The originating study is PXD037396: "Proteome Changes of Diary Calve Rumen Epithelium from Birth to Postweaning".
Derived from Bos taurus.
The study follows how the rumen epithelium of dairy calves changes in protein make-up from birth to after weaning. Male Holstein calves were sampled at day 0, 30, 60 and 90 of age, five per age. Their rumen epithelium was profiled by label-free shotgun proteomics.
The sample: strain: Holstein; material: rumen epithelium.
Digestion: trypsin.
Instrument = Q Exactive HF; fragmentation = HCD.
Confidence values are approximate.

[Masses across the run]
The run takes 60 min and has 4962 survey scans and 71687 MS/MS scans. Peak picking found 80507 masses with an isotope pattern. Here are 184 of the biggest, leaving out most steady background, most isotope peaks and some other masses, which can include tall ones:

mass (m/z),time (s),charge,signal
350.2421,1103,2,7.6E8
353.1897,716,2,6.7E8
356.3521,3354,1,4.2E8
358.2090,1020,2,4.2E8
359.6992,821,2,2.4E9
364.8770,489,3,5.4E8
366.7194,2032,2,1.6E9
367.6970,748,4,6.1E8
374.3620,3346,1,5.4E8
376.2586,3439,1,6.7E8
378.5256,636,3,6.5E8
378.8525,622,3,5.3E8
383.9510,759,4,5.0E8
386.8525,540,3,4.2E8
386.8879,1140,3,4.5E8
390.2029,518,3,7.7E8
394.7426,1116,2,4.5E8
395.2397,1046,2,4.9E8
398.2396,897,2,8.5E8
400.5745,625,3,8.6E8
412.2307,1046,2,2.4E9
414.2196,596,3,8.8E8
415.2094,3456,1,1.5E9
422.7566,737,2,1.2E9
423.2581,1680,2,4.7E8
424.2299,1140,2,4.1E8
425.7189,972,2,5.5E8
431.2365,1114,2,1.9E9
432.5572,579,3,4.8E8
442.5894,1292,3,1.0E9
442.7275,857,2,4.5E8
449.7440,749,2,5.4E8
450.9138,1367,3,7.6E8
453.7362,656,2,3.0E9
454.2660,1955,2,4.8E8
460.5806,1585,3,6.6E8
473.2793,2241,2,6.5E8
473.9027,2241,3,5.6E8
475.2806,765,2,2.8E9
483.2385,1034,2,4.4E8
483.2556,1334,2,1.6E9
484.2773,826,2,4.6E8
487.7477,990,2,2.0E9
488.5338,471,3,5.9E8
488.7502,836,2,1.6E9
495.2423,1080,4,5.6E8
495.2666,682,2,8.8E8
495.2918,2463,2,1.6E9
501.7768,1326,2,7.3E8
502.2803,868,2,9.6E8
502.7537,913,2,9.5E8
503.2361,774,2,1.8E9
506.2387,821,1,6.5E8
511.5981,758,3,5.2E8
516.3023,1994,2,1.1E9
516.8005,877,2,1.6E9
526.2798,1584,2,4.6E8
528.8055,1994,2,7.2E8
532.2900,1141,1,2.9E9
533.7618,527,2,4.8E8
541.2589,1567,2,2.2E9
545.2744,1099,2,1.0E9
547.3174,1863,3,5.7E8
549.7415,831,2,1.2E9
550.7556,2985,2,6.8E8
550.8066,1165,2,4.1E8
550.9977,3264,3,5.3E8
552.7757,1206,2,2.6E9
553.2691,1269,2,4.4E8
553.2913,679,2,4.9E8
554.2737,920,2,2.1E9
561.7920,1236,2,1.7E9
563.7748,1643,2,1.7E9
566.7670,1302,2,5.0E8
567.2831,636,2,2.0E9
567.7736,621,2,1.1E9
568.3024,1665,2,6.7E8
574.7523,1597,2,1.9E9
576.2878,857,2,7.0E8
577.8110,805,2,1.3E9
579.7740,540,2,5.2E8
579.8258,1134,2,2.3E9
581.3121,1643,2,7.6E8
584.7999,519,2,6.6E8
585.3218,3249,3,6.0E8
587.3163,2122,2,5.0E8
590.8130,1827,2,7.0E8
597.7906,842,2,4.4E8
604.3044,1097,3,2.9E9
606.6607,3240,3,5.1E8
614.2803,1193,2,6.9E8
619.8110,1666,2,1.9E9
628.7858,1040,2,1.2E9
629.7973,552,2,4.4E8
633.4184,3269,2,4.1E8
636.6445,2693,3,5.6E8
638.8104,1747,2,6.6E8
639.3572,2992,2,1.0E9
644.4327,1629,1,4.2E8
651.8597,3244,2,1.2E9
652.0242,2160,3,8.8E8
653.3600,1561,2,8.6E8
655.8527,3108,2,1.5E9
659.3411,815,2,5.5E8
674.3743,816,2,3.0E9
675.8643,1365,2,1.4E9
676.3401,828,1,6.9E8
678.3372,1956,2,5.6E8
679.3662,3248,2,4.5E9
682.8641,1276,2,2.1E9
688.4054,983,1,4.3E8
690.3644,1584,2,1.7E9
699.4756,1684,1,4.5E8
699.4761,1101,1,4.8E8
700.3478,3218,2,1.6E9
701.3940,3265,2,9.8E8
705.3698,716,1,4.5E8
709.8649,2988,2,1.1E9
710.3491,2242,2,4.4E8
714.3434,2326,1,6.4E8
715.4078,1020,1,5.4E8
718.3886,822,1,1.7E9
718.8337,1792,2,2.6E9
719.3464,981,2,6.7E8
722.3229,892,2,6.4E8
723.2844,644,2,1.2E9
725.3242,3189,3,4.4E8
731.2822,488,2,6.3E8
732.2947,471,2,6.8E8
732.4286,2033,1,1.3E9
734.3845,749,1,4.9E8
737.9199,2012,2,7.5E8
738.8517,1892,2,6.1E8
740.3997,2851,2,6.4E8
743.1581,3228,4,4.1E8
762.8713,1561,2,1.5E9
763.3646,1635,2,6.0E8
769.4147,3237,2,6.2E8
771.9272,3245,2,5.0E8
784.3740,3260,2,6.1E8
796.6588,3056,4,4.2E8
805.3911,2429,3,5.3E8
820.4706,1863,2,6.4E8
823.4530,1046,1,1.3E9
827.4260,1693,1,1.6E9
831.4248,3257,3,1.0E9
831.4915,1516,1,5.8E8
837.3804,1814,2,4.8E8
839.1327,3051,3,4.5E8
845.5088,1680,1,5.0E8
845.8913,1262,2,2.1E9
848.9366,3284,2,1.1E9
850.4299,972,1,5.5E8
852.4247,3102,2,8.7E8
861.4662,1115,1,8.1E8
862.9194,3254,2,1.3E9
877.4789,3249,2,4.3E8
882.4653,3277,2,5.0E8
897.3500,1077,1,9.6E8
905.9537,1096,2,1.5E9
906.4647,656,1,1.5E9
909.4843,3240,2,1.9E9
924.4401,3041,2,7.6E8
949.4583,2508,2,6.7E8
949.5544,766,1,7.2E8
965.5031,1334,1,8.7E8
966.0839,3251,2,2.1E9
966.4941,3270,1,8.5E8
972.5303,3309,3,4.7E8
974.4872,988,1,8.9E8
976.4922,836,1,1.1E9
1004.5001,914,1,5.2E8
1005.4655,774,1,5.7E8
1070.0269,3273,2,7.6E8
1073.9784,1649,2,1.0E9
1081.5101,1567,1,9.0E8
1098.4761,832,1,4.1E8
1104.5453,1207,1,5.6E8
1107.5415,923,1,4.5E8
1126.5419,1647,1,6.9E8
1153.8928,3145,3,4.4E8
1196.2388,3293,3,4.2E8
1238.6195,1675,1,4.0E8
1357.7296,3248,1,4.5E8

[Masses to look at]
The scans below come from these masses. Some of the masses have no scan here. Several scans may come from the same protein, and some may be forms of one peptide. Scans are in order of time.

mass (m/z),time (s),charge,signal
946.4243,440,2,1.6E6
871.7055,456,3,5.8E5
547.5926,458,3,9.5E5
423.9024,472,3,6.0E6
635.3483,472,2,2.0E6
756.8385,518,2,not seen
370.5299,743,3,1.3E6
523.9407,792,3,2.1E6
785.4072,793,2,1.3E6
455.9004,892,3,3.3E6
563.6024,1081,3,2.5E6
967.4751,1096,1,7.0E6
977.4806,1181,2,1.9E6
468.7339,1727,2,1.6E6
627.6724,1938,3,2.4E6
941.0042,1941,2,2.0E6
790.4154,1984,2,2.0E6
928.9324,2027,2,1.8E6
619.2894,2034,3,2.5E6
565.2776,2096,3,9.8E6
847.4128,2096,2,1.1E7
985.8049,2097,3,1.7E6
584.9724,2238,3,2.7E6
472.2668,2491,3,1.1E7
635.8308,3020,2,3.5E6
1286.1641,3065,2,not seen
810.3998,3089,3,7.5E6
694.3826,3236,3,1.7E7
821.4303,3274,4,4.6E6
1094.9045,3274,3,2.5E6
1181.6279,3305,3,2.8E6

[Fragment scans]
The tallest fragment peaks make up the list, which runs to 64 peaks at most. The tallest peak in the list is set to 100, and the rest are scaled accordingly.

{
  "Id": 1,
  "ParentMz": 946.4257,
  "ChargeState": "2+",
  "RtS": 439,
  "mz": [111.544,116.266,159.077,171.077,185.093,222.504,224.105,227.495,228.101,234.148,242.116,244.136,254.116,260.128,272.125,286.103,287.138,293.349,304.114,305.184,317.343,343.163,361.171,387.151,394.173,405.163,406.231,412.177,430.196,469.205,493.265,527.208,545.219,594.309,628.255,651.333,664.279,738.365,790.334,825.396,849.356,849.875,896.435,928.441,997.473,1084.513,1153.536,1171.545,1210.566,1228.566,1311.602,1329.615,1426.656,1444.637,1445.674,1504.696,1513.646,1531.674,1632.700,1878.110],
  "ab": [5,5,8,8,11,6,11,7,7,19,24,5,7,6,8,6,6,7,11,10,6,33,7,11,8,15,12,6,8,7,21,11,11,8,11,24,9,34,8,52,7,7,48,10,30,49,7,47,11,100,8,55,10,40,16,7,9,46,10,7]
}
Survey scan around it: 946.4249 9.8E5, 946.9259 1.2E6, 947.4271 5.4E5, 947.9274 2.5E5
Peptide matches:
- ASTTSDTGSSTASSGTSTASK (99%)
Fragment matches: 159.077 (b2); 234.148 (y2); 242.116 (b3-18); 260.128 (b3); 286.103 (internal TSD-18); 304.114 (internal TSD); 305.184 (y3); 343.163 (b4-18); 361.171 (b4); 405.163 (internal TTSD); 406.231 (y4); 430.196 (b5-18); 493.265 (y5); 545.219 (b6-18); 594.309 (y6); 651.333 (y7); 664.279 (b7); 738.365 (y8); 825.396 (y9); 896.435 (y10); 997.473 (y11); 1084.513 (y12); 1153.536 (y13-18); 1171.545 (y13); 1210.566 (y14-18); 1228.566 (y14); 1311.602 (y15-18); 1329.615 (y15); 1444.637 (y16); 1531.674 (y17)

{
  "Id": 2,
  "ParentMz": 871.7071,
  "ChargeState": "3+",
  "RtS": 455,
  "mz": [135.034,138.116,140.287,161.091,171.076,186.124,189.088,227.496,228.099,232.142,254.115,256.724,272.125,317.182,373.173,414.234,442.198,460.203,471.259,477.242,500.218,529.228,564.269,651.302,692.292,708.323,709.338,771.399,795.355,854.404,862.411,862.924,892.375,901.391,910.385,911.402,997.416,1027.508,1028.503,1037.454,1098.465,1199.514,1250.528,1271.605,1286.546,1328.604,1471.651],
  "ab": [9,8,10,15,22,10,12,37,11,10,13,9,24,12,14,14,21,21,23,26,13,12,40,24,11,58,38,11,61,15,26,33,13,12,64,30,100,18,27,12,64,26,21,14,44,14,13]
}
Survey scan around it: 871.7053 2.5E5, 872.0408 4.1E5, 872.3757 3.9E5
Peptide matches:
- TSTTSSTGSSGTSGGASTTSDSGSSGTSGR (90%)
Fragment matches: 161.091 (a2); 171.076 (b2-18); 189.088 (b2); 232.142 (y2); 272.125 (b3-18); 373.173 (b4-18); 460.203 (b5-18); 477.242 (y5); 564.269 (y6); 651.302 (y7); 708.323 (y8); 795.355 (y9); 892.375 (y10-18); 910.385 (y10); 997.416 (y11); 1037.454 (b12-18); 1098.465 (y12); 1199.514 (b14); 1286.546 (y14); 1471.651 (y17)

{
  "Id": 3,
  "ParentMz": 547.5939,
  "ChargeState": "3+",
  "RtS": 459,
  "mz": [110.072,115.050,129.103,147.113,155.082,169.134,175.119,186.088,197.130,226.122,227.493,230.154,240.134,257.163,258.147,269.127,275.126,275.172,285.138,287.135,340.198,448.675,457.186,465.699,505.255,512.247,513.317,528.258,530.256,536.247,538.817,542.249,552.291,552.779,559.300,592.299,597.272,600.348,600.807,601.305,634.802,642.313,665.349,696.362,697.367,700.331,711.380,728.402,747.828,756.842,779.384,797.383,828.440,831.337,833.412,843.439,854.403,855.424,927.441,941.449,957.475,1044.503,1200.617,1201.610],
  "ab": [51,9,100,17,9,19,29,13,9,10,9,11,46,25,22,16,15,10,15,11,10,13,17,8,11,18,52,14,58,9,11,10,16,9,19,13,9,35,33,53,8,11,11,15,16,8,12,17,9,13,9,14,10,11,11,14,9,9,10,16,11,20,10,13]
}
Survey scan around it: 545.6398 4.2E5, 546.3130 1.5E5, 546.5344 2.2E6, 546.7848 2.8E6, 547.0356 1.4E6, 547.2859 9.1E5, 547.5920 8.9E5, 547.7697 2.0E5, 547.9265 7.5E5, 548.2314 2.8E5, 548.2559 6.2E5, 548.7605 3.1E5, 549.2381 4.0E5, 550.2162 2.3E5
Peptide matches:
- KEDSHSNDQSPQIR (99%)
Fragment matches: 110.072 (immonium H); 175.119 (y1); 230.154 (a2); 240.134 (b2-18); 257.163 (y4^2); 258.147 (b2); 448.675 (b8-17^2); 457.186 (b8^2); 513.317 (y4); 597.272 (b5); 600.348 (y5); 634.802 (y11^2); 711.380 (y6-17); 728.402 (y6); 747.828 (y13-18^2); 756.842 (y13^2); 843.439 (y7); 957.475 (y8); 1044.503 (y9)
Another precursor seems to contribute: GGATKDPVEKPGNVHHHFQK/4 at m/z 546.53, with 115.050 (b2); 147.113 (y1); 186.088 (b3); 275.172 (y2); 287.135 (b4); 530.256 (b6); 559.300 (y4); 696.362 (y5); 855.424 (b9)

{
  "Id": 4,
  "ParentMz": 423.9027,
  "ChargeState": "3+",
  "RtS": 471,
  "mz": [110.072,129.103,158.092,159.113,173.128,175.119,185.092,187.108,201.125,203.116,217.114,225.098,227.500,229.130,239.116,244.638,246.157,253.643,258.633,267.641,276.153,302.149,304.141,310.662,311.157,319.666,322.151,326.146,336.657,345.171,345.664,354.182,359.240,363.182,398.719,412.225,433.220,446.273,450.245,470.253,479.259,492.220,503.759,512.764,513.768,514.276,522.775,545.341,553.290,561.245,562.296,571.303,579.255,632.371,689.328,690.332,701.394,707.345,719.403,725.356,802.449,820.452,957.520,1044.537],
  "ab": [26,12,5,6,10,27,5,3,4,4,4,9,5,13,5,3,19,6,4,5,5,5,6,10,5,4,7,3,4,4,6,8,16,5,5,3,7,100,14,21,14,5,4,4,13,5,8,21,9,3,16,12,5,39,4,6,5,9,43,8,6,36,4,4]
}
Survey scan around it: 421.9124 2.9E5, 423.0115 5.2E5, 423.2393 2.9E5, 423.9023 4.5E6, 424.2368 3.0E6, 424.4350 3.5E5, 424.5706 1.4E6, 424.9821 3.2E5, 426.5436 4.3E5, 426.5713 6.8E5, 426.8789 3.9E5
Peptide matches:
- KPSHTSSVSIAR (99%)
Fragment matches: 110.072 (immonium H); 158.092 (y1-17); 159.113 (internal SV-28); 173.128 (internal SI-28); 175.119 (y1); 185.092 (internal PS); 187.108 (internal SV); 201.125 (internal SI); 217.114 (b4-17^2); 225.098 (internal SH); 229.130 (y2-17); 239.116 (internal HT); 246.157 (y2); 267.641 (b5-17^2); 276.153 (b5^2); 304.141 (internal PSH-18); 310.662 (b6-18^2); 311.157 (b6-17^2); 319.666 (b6^2); 322.151 (internal PSH); 326.146 (internal SHT); 354.182 (b7-18^2); 359.240 (y3); 363.182 (b7^2); 433.220 (b4-17); 446.273 (y4); 450.245 (b4); 470.253 (y9-18^2); 479.259 (y9^2); 513.768 (y10-18^2); 522.775 (y10^2); 545.341 (y5); 562.296 (y11-18^2); 571.303 (y11^2); 632.371 (y6); 701.394 (y7-18); 707.345 (b7-18); 719.403 (y7); 725.356 (b7); 802.449 (y8-18); 820.452 (y8); 957.520 (y9); 1044.537 (y10)

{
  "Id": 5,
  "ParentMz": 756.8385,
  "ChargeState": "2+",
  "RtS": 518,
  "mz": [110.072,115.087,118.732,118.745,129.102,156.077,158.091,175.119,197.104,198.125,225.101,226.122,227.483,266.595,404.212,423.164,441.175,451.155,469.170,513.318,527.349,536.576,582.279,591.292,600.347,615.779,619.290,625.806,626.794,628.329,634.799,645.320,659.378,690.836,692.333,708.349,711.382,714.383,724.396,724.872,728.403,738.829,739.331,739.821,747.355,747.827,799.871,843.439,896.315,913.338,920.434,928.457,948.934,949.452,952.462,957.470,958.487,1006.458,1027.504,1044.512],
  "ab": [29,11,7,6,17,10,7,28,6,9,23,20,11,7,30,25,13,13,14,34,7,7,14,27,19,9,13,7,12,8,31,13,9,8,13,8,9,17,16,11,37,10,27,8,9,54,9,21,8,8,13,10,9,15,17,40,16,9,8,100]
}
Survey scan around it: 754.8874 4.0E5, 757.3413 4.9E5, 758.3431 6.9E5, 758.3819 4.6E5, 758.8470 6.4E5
Compared with scan 3, the neutral mass is about 128.10 Da lighter. The peaks in common include scan 3's y1, y4, y5, y6, y7, y8, y9 and y11^2. Shifted by that mass: scan 3's b5 to 469.170 (b4 here).
Peptide matches:
- EDSHSNDQSPQIR (99%)
Fragment matches: 110.072 (immonium H); 158.091 (y1-17); 175.119 (y1); 197.104 (internal SH-28); 198.125 (internal PQ-28); 225.101 (internal SH); 226.122 (internal PQ); 441.175 (a4); 451.155 (b4-18); 469.170 (b4); 513.318 (y4); 582.279 (y10-18^2); 591.292 (y10^2); 600.347 (y5); 625.806 (y11-18^2); 634.799 (y11^2); 711.382 (y6-17); 728.403 (y6); 747.827 (prec-18^2); 843.439 (y7); 896.315 (b8-17); 913.338 (b8); 957.470 (y8); 1044.512 (y9)

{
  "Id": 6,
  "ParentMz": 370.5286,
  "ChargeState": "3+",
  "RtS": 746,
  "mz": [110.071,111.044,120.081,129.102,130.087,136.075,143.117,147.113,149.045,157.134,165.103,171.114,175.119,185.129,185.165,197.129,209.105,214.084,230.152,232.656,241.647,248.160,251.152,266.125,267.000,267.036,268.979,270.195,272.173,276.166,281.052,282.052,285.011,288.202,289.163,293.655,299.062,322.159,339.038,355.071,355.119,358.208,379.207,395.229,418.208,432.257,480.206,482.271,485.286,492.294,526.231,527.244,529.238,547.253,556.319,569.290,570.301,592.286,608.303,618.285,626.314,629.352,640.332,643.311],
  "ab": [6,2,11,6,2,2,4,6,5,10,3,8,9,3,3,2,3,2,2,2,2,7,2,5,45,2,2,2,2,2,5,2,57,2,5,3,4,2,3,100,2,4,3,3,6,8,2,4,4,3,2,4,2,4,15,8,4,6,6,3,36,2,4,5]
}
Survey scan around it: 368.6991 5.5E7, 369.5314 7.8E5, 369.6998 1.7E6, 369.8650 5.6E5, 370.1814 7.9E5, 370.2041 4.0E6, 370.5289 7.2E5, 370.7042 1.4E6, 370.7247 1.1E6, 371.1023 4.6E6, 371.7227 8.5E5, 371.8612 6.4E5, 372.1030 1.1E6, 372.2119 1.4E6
Peptide matches:
- AHGLLAEENR (90%)
Fragment matches: 110.071 (immonium H); 175.119 (y1); 209.105 (b2); 266.125 (b3); 289.163 (y2); 379.207 (b4); 418.208 (y3); 492.294 (b5); 529.238 (y4-18); 547.253 (y4); 618.285 (y5)

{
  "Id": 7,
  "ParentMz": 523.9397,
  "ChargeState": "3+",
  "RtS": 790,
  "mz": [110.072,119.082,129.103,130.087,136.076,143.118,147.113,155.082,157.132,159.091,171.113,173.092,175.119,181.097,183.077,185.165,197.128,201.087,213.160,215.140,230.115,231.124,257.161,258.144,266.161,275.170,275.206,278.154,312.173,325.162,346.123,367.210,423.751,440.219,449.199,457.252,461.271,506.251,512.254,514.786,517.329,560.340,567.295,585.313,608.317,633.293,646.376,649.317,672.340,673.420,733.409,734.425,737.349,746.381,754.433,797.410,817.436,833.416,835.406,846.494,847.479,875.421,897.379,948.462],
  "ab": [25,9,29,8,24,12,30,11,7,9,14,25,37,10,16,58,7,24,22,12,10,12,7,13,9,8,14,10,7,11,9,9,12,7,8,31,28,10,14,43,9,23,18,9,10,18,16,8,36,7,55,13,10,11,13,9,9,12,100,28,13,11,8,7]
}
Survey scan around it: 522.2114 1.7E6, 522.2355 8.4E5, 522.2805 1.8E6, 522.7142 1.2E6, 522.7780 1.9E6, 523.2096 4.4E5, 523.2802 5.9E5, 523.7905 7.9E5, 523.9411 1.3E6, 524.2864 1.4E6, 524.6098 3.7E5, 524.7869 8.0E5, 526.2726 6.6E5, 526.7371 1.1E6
Peptide matches:
- KHPSSAEC(+57.02)LVSVQK (99%)
Fragment matches: 110.072 (immonium H); 129.103 (y1-18); 130.087 (y1-17); 147.113 (y1); 257.161 (y2-18); 258.144 (y2-17); 266.161 (b2); 275.170 (y2); 449.199 (b8^2); 461.271 (y4); 560.340 (y5); 608.317 (b6); 673.420 (y6); 737.349 (b7); 897.379 (b8)

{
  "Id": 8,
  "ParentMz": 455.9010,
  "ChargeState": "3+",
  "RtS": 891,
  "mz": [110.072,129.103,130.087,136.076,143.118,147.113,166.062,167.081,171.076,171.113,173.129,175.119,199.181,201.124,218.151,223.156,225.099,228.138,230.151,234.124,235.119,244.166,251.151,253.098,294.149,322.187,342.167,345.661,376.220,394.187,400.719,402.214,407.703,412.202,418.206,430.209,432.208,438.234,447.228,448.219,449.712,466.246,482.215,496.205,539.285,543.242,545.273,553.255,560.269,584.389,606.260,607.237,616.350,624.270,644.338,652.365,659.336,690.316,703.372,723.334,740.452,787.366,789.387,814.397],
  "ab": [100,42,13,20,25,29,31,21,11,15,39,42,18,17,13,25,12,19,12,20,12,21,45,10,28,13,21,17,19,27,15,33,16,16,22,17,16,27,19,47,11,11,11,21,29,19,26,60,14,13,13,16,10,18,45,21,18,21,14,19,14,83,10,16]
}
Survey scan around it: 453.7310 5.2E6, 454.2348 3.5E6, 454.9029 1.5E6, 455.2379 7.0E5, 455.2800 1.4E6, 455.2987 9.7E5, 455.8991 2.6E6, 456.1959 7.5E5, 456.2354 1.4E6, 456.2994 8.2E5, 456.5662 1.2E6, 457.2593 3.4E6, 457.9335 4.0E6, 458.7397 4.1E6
Peptide matches:
- LHSLQPHAC(+57.02)FR (99%)
Fragment matches: 110.072 (immonium H); 175.119 (y1); 223.156 (a2); 251.151 (b2); 322.187 (y2); 345.661 (y5^2); 394.187 (y6^2); 418.206 (y10^3); 482.215 (y3); 553.255 (y4); 690.316 (y5); 787.366 (y6)

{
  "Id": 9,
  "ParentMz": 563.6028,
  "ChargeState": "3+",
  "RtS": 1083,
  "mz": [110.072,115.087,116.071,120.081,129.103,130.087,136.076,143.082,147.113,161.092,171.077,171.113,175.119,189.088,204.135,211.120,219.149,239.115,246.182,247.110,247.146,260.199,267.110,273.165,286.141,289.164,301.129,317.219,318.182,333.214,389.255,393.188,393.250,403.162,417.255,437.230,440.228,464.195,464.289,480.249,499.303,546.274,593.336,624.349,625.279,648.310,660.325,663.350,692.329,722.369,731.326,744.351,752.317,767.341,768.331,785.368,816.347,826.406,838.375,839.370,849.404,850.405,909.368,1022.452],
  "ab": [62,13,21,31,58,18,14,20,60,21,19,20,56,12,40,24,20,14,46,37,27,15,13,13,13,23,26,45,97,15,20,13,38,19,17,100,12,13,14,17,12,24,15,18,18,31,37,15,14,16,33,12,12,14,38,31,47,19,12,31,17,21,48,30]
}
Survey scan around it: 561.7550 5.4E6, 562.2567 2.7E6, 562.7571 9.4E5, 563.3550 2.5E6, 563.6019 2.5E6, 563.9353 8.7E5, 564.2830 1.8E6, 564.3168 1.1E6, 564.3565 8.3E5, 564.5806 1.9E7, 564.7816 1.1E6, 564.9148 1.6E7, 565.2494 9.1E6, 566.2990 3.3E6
Peptide matches:
- ARPDSSSDGRPAWMR (90%)
Fragment matches: 175.119 (y1); 211.120 (b2-17); 437.230 (y7^2); 440.228 (b4); 625.279 (y11^2); 660.325 (y5); 692.329 (b13^2); 731.326 (y13^2); 816.347 (b8)

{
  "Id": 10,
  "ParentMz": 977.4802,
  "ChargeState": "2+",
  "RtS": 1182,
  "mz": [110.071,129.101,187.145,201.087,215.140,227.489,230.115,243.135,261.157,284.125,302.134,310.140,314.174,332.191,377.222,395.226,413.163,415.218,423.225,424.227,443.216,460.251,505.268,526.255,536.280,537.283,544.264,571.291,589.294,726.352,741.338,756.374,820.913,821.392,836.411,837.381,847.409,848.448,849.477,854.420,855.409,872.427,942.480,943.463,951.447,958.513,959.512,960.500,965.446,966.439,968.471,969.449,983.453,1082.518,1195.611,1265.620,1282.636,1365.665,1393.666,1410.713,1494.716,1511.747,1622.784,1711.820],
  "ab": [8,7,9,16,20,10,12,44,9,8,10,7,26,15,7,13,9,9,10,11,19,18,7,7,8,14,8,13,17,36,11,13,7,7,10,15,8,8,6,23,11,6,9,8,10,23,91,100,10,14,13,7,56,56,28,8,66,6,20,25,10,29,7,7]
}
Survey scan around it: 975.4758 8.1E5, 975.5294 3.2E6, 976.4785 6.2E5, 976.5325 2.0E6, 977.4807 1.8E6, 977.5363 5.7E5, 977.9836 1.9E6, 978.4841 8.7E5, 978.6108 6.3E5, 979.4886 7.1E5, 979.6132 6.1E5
Peptide matches:
- LEAETQSLVEQHEQGQK (99%)
Fragment matches: 110.071 (immonium H); 129.101 (y1-18); 201.087 (internal EA); 215.140 (a2); 230.115 (internal TQ); 243.135 (b2); 284.125 (internal AET-18); 302.134 (internal AET); 314.174 (b3); 332.191 (y3); 415.218 (a4); 443.216 (b4); 460.251 (y4); 526.255 (b5-18); 544.264 (b5); 571.291 (y5-18); 589.294 (y5); 726.352 (y6); 741.338 (b7-18); 756.374 (y13^2); 820.913 (y14^2); 836.411 (y7-18); 837.381 (y7-17); 847.409 (y15-18^2); 854.420 (y7); 855.409 (b8-17); 872.427 (b8); 965.446 (y8-18); 966.439 (y8-17); 968.471 (prec-18^2); 983.453 (y8); 1082.518 (y9); 1195.611 (y10); 1265.620 (y11-17); 1282.636 (y11); 1365.665 (b12); 1393.666 (y12-17); 1410.713 (y12); 1494.716 (b13); 1511.747 (y13); 1622.784 (b14); 1711.820 (y15)

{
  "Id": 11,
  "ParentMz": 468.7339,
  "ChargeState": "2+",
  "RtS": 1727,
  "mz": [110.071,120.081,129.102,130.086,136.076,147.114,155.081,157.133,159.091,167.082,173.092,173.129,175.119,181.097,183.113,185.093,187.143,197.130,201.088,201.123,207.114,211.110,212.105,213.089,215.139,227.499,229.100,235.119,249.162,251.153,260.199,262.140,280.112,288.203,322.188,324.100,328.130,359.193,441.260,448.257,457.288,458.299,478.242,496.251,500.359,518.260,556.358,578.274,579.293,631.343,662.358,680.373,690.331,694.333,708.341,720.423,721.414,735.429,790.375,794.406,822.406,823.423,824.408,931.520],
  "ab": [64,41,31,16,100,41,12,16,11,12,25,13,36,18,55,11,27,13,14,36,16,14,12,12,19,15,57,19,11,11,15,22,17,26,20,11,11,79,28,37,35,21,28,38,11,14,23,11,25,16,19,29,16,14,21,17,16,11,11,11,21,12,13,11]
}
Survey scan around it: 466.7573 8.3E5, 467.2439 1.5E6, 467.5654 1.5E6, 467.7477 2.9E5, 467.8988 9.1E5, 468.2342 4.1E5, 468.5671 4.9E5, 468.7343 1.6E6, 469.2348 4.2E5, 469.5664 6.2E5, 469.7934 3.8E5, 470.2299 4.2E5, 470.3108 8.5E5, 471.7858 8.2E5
Peptide matches:
- C(+39.99)LAIHPDK (75%)
Fragment matches: 110.071 (immonium H); 129.102 (y1-18); 130.086 (y1-17); 147.114 (y1); 229.100 (a2); 262.140 (y2); 322.188 (internal AIH); 328.130 (b3); 359.193 (y3); 478.242 (y4-18); 496.251 (y4); 578.274 (b5); 662.358 (y6-18); 680.373 (y6)

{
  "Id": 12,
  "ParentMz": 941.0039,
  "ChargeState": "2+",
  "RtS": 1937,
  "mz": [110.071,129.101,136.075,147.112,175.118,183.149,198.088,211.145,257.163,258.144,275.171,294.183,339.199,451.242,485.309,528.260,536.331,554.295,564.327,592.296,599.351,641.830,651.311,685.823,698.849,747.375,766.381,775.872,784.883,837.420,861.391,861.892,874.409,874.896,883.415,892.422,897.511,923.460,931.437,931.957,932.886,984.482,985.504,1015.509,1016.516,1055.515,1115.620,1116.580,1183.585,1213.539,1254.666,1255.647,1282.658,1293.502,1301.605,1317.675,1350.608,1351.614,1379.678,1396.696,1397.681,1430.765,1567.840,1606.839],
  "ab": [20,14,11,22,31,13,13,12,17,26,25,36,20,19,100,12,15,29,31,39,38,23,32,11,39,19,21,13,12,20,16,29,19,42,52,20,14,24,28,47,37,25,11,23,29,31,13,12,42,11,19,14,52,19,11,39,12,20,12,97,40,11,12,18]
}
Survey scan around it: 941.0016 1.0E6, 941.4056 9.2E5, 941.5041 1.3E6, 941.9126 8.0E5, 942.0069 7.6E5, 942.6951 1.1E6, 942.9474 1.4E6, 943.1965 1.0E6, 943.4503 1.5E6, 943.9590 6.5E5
Peptide matches:
- KGQHLSDAFAQVNPLQK (99%)
Fragment matches: 110.071 (immonium H); 129.101 (y1-18); 147.112 (y1); 183.149 (internal PL-28); 211.145 (internal PL); 258.144 (y2-17); 275.171 (y2); 451.242 (b4); 485.309 (y4); 528.260 (b10^2); 536.331 (a5); 564.327 (b5); 592.296 (b11^2); 599.351 (y5); 641.830 (b12^2); 698.849 (b13^2); 747.375 (b14^2); 766.381 (b7); 837.420 (b8); 897.511 (y8); 984.482 (b9); 1055.515 (b10); 1115.620 (y10); 1183.585 (b11); 1254.666 (a12); 1282.658 (b12); 1317.675 (y12); 1379.678 (b13-17); 1396.696 (b13); 1430.765 (y13); 1567.840 (y14); 1606.839 (b15)

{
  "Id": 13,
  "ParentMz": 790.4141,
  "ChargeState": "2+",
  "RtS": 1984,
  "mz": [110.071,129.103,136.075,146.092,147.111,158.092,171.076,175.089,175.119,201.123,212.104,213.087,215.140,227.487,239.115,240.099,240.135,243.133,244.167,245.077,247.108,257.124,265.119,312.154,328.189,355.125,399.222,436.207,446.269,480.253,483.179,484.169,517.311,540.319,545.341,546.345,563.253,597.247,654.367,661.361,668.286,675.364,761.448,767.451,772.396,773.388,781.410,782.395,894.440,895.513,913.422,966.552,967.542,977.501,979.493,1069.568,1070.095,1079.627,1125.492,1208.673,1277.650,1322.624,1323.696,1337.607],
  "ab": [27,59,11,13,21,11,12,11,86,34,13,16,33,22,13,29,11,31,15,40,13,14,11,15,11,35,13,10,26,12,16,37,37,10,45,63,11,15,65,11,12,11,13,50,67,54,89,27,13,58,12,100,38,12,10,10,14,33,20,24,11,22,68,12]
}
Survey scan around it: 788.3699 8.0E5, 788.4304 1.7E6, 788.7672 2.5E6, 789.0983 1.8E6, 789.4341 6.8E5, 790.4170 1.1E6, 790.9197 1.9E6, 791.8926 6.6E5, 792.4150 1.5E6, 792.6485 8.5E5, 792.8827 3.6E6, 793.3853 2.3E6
Peptide matches:
- QQDELAQLHASLAR (99%)
Fragment matches: 110.071 (immonium H); 158.092 (y1-17); 175.119 (y1); 201.123 (internal SL); 215.140 (internal EL-28); 239.115 (b2-18); 240.099 (b2-17); 243.133 (internal EL); 245.077 (internal DE); 257.124 (b2); 355.125 (b3-17); 446.269 (y4); 483.179 (b4-18); 484.169 (b4-17); 517.311 (y5); 540.319 (y10^2); 597.247 (b5-17); 654.367 (y6); 668.286 (b6-17); 767.451 (y7); 781.410 (prec-18^2); 895.513 (y8); 966.552 (y9); 1079.627 (y10); 1208.673 (y11); 1323.696 (y12)

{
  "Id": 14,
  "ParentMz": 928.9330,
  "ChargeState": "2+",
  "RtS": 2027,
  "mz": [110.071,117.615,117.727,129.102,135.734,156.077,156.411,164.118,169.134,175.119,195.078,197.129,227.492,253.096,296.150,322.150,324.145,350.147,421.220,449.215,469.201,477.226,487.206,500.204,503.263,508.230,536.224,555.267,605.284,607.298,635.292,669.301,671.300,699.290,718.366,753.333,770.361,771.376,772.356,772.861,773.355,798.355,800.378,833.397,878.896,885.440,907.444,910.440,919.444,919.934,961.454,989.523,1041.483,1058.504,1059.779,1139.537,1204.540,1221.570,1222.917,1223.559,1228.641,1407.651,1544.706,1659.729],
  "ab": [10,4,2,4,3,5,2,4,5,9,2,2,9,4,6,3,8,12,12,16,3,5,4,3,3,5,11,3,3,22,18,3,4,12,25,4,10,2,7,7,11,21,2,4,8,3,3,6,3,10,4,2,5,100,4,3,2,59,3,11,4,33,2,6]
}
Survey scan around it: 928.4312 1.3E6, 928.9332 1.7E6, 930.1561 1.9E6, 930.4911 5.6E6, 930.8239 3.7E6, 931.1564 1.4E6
Peptide matches:
- VPDHWYPQDLQAC(+57.02)AR as its M+1 isotope (99%)
Fragment matches: 110.071 (immonium H); 169.134 (a2); 175.119 (y1); 197.129 (b2); 296.150 (internal HW-28); 324.145 (internal HW); 350.147 (internal PDH); 421.220 (a4); 449.215 (b4); 477.226 (y4); 487.206 (internal HWY); 536.224 (internal PDHW); 605.284 (y5); 607.298 (a5); 635.292 (b5); 699.290 (internal PDHWY); 718.366 (y6); 770.361 (a6); 772.861 (y12^2); 798.355 (b6); 833.397 (y7); 878.896 (y14^2); 961.454 (y8); 1041.483 (y9-17); 1058.504 (y9); 1204.540 (y10-17); 1221.570 (y10); 1407.651 (y11); 1544.706 (y12); 1659.729 (y13)

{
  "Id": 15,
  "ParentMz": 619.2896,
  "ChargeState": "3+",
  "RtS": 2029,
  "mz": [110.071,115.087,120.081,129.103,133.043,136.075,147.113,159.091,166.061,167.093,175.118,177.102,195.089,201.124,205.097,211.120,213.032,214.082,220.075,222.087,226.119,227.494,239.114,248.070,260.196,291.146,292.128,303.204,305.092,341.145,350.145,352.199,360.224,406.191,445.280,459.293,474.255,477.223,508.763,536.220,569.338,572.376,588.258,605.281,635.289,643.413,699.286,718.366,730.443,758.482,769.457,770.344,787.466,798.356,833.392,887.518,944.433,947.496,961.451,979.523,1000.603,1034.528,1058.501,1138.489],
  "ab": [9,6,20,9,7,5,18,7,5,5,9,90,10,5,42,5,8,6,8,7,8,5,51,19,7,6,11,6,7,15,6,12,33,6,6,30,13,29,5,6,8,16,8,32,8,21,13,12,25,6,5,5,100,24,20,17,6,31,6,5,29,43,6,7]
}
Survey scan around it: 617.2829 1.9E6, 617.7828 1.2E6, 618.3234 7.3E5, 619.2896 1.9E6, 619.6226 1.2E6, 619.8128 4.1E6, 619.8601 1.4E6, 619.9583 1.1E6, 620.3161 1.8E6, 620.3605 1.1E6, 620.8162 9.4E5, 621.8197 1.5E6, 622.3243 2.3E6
Peptide matches:
- VPDHWYPQDLQAC(+57.02)AR (99%)
Fragment matches: 110.071 (immonium H); 133.043 (immonium C(cam)); 136.075 (immonium Y); 159.091 (immonium W); 175.118 (y1); 239.114 (y4^2); 341.145 (internal PQD); 350.145 (internal PDH); 477.223 (y4); 536.220 (internal PDHW); 588.258 (y5-17); 605.281 (y5); 635.289 (b5); 699.286 (internal PDHWY); 718.366 (y6); 798.356 (b6); 833.392 (y7); 961.451 (y8); 1058.501 (y9); 1138.489 (b9)
Another precursor seems to contribute: GFSC(+57.02)GSAIVGGVK/2 at m/z 619.81, with 147.113 (y1); 205.097 (b2); 292.128 (b3); 303.204 (y3); 360.224 (y4); 459.293 (y5); 572.376 (y6); 643.413 (y7); 730.443 (y8); 787.466 (y9); 947.496 (y10); 1034.528 (y11)

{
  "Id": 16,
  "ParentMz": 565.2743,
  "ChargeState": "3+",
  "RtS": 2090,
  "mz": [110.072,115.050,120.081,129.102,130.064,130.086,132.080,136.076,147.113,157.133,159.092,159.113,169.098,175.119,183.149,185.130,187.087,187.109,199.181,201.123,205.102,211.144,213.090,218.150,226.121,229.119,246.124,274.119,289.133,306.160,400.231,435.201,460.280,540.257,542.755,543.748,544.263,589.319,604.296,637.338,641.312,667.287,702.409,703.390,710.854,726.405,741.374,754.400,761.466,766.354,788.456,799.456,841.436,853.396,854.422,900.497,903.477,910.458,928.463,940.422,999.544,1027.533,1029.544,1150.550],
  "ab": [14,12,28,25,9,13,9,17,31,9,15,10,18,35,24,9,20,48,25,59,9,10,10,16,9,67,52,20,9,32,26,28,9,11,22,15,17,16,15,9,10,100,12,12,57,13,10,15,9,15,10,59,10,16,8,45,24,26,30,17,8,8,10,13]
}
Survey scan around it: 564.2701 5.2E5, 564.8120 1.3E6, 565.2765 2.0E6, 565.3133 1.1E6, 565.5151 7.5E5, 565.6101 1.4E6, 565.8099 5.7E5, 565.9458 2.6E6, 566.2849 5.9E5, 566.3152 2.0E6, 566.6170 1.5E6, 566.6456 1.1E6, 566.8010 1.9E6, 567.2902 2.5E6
Peptide matches:
- SWNRPISSVTMEMR (99%)
Fragment matches: 159.092 (immonium W); 175.119 (y1); 246.124 (a2); 274.119 (b2); 289.133 (y2-17); 306.160 (y2); 435.201 (y3); 544.263 (b4); 641.312 (b5); 667.287 (y5); 710.854 (y12^2); 726.405 (a6); 754.400 (b6); 766.354 (y6); 841.436 (b7); 853.396 (y7); 910.458 (b8-18); 928.463 (b8); 940.422 (y8); 1027.533 (b9); 1150.550 (y10)
Another precursor seems to contribute: VETPLEEAIK/2 at m/z 564.81, with 147.113 (y1); 229.119 (b2); 460.280 (y4); 589.319 (y5); 799.456 (y7); 1029.544 (y9)

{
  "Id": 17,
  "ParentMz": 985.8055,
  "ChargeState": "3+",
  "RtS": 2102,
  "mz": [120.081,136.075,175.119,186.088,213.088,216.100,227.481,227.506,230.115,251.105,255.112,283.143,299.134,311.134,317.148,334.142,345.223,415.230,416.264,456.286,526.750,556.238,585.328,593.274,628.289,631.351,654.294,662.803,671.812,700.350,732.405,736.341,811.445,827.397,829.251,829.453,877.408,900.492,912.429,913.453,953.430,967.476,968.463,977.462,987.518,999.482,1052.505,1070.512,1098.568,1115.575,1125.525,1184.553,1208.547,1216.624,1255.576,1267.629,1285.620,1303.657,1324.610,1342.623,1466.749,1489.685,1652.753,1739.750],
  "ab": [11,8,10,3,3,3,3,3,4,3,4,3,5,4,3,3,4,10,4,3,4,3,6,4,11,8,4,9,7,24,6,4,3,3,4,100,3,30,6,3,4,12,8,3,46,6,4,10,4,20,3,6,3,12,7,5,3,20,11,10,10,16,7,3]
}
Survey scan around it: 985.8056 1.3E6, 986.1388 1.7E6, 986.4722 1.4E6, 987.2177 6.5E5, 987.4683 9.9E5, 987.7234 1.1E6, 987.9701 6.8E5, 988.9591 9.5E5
Peptide matches:
- KLDVEDPDSANASFYSTQSAPTSQAGLR (99%)
Fragment matches: 120.081 (immonium F); 136.075 (immonium Y); 175.119 (y1); 186.088 (internal AN); 213.088 (internal DP); 216.100 (internal QS); 230.115 (internal TQ); 251.105 (internal YS); 299.134 (internal STQ-18); 317.148 (internal STQ); 345.223 (y3); 415.230 (y8^2); 416.264 (y4); 456.286 (b4); 526.750 (b10-18^2); 556.238 (internal PDSANA); 585.328 (b5); 628.289 (b12^2); 631.351 (y6); 662.803 (b13-18^2); 671.812 (b13^2); 700.350 (b6); 732.405 (y7); 736.341 (b14-18^2); 811.445 (y8-18); 829.453 (y8); 900.492 (y9); 912.429 (b8); 987.518 (y10); 999.482 (b9); 1052.505 (b10-18); 1070.512 (b10); 1098.568 (y11-17); 1115.575 (y11); 1184.553 (b11); 1216.624 (y12); 1255.576 (b12); 1303.657 (y13); 1324.610 (b13-18); 1342.623 (b13); 1466.749 (y14); 1489.685 (b14); 1652.753 (b15); 1739.750 (b16)

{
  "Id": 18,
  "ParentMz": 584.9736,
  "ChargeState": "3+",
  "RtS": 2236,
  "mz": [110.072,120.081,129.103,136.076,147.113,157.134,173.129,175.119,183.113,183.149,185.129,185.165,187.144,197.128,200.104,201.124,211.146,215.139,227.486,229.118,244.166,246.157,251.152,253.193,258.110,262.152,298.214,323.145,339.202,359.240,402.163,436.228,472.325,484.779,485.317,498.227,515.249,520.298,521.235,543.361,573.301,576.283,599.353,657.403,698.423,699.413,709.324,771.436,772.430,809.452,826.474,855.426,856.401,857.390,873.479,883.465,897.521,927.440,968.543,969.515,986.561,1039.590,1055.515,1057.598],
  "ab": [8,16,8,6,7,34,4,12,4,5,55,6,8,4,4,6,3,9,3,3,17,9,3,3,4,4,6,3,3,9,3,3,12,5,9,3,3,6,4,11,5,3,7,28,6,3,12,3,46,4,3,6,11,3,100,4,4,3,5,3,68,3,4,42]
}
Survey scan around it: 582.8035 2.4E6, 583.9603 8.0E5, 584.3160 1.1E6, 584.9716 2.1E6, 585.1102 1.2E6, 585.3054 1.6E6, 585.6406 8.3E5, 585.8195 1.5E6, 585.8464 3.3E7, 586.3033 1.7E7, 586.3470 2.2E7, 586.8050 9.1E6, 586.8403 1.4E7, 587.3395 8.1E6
Against scan 12, the neutral mass is about 128.09 Da lighter. Shared peaks include scan 12's y1, y4, y5 and y8. Shifted by that mass: scan 12's b4 to 323.145 (b3 here), b5 to 436.228 (b4 here), b8 to 709.324 (b7 here), b9 to 856.401 (b8 here), b10 to 927.440 (b9 here).
Peptide matches:
- GQHLSDAFAQVNPLQK (90%)
Fragment matches: 110.072 (immonium H); 120.081 (immonium F); 129.103 (y1-18); 147.113 (y1); 323.145 (b3); 436.228 (b4); 485.317 (y4); 599.353 (y5); 698.423 (y6); 709.324 (b7); 809.452 (y7-17); 826.474 (y7); 856.401 (b8); 897.521 (y8); 927.440 (b9)
Another precursor seems to contribute: IALTDNALIAR/2 at m/z 585.85, with 175.119 (y1); 185.129 (b2); 246.157 (y2); 298.214 (b3); 359.240 (y3); 472.325 (y4); 543.361 (y5); 657.403 (y6); 772.430 (y7); 873.479 (y8); 986.561 (y9); 1057.598 (y10)

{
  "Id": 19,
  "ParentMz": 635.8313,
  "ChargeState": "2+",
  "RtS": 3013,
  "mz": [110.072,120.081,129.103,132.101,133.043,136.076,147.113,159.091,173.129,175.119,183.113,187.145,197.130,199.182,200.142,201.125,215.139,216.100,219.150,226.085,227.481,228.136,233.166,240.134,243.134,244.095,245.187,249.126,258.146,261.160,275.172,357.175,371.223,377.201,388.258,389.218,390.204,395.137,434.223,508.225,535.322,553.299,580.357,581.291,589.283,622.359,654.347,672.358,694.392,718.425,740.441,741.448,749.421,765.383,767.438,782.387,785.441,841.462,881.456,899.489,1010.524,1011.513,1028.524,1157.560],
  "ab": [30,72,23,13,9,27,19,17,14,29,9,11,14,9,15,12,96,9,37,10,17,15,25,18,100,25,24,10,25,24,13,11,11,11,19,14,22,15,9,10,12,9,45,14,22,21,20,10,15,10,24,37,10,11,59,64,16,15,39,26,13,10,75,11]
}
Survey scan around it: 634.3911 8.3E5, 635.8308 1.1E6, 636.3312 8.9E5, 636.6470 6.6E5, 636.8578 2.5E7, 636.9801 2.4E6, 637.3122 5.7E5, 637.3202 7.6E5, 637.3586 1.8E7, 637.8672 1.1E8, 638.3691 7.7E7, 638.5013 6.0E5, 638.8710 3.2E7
Peptide matches:
- LEFVC(+57.02)SFLQK (99%)
Fragment matches: 120.081 (immonium F); 129.103 (y1-18); 133.043 (immonium C(cam)); 147.113 (y1); 215.139 (a2); 233.166 (internal FL-28); 243.134 (b2); 258.146 (y2-17); 261.160 (internal FL); 275.172 (y2); 388.258 (y3); 389.218 (internal FLQ); 390.204 (b3); 395.137 (internal C(+57.02)SF); 508.225 (internal C(+57.02)SFL); 535.322 (y4); 622.359 (y5); 782.387 (y6); 881.456 (y7); 1010.524 (y8-18); 1028.524 (y8); 1157.560 (y9)

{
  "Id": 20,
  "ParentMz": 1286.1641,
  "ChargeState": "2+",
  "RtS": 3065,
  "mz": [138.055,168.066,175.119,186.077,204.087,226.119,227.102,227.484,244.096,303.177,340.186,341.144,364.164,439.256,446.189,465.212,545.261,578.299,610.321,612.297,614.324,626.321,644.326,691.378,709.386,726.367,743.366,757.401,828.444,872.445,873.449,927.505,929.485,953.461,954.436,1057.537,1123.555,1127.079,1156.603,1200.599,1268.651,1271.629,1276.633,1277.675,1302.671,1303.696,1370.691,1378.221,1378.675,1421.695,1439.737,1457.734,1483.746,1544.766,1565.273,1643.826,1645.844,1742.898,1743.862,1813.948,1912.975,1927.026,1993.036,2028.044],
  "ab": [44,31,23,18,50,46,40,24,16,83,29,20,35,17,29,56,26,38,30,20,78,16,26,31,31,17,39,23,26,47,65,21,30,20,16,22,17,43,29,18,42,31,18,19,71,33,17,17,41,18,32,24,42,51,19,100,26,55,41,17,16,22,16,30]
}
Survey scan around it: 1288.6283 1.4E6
Peptide matches:
- TTNEVVLAVGFHPTDANIIITC(+57.02)GK as its M+1 isotope (99%)
Fragment matches: 364.164 (y3); 446.189 (b4); 465.212 (y4); 545.261 (b5); 578.299 (y5); 612.297 (internal PTDANI); 626.321 (b6-18); 644.326 (b6); 691.378 (y6); 757.401 (b7); 828.444 (b8); 927.505 (b9); 1268.651 (b12); 1302.671 (y12); 1421.695 (y13-18); 1439.737 (y13); 1643.826 (y15); 1742.898 (y16); 1813.948 (y17); 1927.026 (y18); 1993.036 (b19)

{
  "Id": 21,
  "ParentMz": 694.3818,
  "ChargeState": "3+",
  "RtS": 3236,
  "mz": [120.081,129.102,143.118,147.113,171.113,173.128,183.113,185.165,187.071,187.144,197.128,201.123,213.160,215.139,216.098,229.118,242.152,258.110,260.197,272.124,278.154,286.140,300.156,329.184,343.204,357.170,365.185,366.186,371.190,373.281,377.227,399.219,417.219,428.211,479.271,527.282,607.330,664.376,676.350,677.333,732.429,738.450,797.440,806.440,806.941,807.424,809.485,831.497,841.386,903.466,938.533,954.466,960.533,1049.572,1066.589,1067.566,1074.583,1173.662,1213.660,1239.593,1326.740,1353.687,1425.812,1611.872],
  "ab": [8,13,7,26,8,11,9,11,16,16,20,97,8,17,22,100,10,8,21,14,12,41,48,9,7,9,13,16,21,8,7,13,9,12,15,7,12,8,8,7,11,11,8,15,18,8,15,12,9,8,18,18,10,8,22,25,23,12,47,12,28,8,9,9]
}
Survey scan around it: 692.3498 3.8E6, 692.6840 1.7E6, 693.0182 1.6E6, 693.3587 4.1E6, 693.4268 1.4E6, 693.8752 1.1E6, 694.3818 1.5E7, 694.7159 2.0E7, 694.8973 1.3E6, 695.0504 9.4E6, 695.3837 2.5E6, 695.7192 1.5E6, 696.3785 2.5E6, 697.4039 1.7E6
Peptide matches:
- VEAAVGEVLFQEAHEVILK (99%)
Fragment matches: 120.081 (immonium F); 129.102 (y1-18); 143.118 (internal AV-28); 147.113 (y1); 171.113 (internal AV); 185.165 (internal VL-28); 187.071 (internal GE); 187.144 (y3^2); 201.123 (a2); 213.160 (internal VL); 229.118 (b2); 242.152 (internal AAV); 258.110 (internal QE); 260.197 (y2); 272.124 (internal EAA); 286.140 (internal VGE); 300.156 (b3); 371.190 (b4); 373.281 (y3); 527.282 (b6); 607.330 (y10^2); 738.450 (y6); 797.440 (y14-18^2); 806.440 (y14^2); 806.941 (y14^2+i); 809.485 (y7); 938.533 (y8); 1049.572 (y9-17); 1066.589 (y9); 1213.660 (y10); 1326.740 (y11); 1425.812 (y12); 1611.872 (y14)

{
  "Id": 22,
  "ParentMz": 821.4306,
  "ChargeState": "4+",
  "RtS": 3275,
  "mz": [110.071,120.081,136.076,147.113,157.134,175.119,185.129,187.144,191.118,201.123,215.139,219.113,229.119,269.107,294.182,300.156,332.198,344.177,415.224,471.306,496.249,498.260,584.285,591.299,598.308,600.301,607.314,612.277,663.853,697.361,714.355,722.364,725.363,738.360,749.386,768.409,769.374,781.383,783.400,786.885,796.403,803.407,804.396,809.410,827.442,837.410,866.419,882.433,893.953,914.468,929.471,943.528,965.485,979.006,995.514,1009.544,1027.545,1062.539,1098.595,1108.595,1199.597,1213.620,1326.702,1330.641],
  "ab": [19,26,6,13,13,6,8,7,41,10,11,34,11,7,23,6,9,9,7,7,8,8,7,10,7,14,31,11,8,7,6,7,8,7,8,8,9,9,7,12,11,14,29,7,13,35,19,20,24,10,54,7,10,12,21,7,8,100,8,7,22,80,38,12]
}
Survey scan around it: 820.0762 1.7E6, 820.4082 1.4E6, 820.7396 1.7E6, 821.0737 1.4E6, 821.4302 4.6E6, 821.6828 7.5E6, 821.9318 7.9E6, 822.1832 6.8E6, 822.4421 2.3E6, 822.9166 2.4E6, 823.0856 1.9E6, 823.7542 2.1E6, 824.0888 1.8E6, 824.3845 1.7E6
Peptide matches:
- AFLTGSHISLADLVAITELMHPVGAGC(+57.02)QVFK (99%)
Fragment matches: 110.071 (immonium H); 120.081 (immonium F); 147.113 (y1); 157.134 (internal LA-28); 185.129 (internal LA); 187.144 (internal LT-28); 191.118 (a2); 201.123 (internal IS); 215.139 (internal LT); 219.113 (b2); 229.119 (internal DL); 269.107 (internal MH); 294.182 (y2); 300.156 (internal LAD); 332.198 (b3); 598.308 (b12-18^2); 600.301 (y11^2); 607.314 (b12^2); 663.853 (b13^2); 714.355 (b7); 722.364 (y13^2); 738.360 (y6); 786.885 (y14^2); 827.442 (b8); 837.410 (y15^2); 866.419 (y8); 893.953 (y16^2); 914.468 (b9); 929.471 (y17^2); 965.485 (y9); 979.006 (y18^2); 1009.544 (b10-18); 1062.539 (y10); 1098.595 (b11); 1199.597 (y11); 1213.620 (b12); 1326.702 (b13); 1330.641 (y12)

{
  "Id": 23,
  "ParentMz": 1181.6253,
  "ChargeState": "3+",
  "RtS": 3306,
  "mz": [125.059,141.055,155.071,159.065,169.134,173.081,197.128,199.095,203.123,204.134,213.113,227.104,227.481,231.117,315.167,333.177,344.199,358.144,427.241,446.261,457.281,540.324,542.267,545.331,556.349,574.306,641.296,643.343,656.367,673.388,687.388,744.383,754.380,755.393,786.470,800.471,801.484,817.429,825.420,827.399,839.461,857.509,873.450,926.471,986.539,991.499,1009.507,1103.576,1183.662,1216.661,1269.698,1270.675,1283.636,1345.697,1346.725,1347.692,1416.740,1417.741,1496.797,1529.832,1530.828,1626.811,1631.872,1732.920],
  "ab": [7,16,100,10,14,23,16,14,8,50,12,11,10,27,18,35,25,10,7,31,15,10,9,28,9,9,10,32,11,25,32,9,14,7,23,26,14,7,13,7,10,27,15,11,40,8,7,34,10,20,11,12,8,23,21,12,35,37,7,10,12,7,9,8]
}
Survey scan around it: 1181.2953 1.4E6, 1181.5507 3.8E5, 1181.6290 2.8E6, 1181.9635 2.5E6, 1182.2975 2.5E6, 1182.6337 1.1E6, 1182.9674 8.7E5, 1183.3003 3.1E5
Peptide matches:
- VMLPVFLGEPVSPEMLATTLAELDMALQVLEGK as its M+1 isotope (99%)
Fragment matches: 169.134 (internal PV-28); 197.128 (internal PV); 203.123 (a2); 204.134 (y2); 227.104 (internal EP); 231.117 (b2); 315.167 (y3-18); 333.177 (y3); 344.199 (b3); 358.144 (internal PEM); 446.261 (y4); 457.281 (internal LPVF); 540.324 (b5); 542.267 (internal PEMLA); 545.331 (y5); 641.296 (internal PVSPEM); 643.343 (internal PVFLGE); 656.367 (y6-17); 673.388 (y6); 687.388 (b6); 786.470 (y7); 800.471 (b7); 857.509 (b8); 986.539 (b9); 1103.576 (y10); 1216.661 (y11); 1269.698 (b12); 1345.697 (y12); 1416.740 (y13); 1417.741 (y13+i); 1529.832 (y14); 1530.828 (y14+i); 1626.811 (b15)

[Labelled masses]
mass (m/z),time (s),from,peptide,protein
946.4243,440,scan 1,ASTTSDTGSSTASSGTSTASK,Mucin-21 (A0AAA9S8N5)
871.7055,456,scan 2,TSTTSSTGSSGTSGGASTTSDSGSSGTSGR,Mucin-21 (A0AAA9S8N5)
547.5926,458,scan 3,KEDSHSNDQSPQIR,EML4
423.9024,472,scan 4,KPSHTSSVSIAR,EML4
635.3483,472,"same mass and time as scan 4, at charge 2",KPSHTSSVSIAR,EML4
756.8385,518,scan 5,EDSHSNDQSPQIR,EML4
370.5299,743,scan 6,AHGLLAEENR,NUMA1
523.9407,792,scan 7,KHPSSAEC(+57.02)LVSVQK,NUMA1
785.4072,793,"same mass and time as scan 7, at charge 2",KHPSSAEC(+57.02)LVSVQK,NUMA1
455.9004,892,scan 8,LHSLQPHAC(+57.02)FR,DYNC1H1
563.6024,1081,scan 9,ARPDSSSDGRPAWMR,DYNC1H1
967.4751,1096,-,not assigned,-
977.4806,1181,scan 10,LEAETQSLVEQHEQGQK,NUMA1
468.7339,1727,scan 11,C(+39.99)LAIHPDK (uncertain),"EML4, if the peptide is right"
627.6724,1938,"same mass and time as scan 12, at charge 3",KGQHLSDAFAQVNPLQK,GSTT1
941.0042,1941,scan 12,KGQHLSDAFAQVNPLQK,GSTT1
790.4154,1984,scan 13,QQDELAQLHASLAR,NUMA1
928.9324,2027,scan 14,VPDHWYPQDLQAC(+57.02)AR as its M+1 isotope,GSTT1
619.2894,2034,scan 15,VPDHWYPQDLQAC(+57.02)AR,GSTT1
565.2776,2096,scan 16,SWNRPISSVTMEMR,Mucin-21 (A0AAA9S8N5)
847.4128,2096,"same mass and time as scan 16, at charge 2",SWNRPISSVTMEMR,Mucin-21 (A0AAA9S8N5)
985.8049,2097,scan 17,KLDVEDPDSANASFYSTQSAPTSQAGLR,NUMA1
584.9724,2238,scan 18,GQHLSDAFAQVNPLQK,GSTT1
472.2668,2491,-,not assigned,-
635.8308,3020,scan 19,LEFVC(+57.02)SFLQK,NUMA1
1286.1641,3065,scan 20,TTNEVVLAVGFHPTDANIIITC(+57.02)GK as its M+1 isotope,EML4
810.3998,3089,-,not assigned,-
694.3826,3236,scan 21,VEAAVGEVLFQEAHEVILK,GSTT1
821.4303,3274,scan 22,AFLTGSHISLADLVAITELMHPVGAGC(+57.02)QVFK,GSTT1
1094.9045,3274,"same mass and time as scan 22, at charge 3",AFLTGSHISLADLVAITELMHPVGAGC(+57.02)QVFK,GSTT1
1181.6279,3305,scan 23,VMLPVFLGEPVSPEMLATTLAELDMALQVLEGK as its M+1 isotope,GSTT1

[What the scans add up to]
- Scans 1, 2 and 16: 3 peptides of Mucin-21 (A0AAA9S8N5). These scans cover residues 141-191 and 303-316 of its 322 residues.
- Scans 3, 4, 5 and 20: 4 peptides of Echinoderm microtubule-associated protein-like 4 (EML4, A0AAA9S0H3). These scans cover residues 109-120, 146-159 and 435-458 of its 1009 residues. Scan 11 may belong here too.
- Scans 6, 7, 10, 13, 17 and 19: 6 peptides of Nuclear mitotic apparatus protein 1 (NUMA1, A0ABI0P0E9). These scans cover residues 61-70, 73-86, 738-754, 869-882, 1442-1451 and 1820-1847 of its 2114 residues.
- Scans 8 and 9: 2 peptides of Cytoplasmic dynein 1 heavy chain 1 (DYNC1H1, A0AAA9SIR0). These scans cover residues 4063-4073 and 4314-4328 of its 4596 residues.
- Scans 12, 14, 15, 18, 21, 22 and 23: 6 peptides of Glutathione S-transferase theta-1 (GSTT1, Q2NL00). These scans cover residues 37-53, 80-94, 118-150, 156-186 and 198-216 of its 240 residues.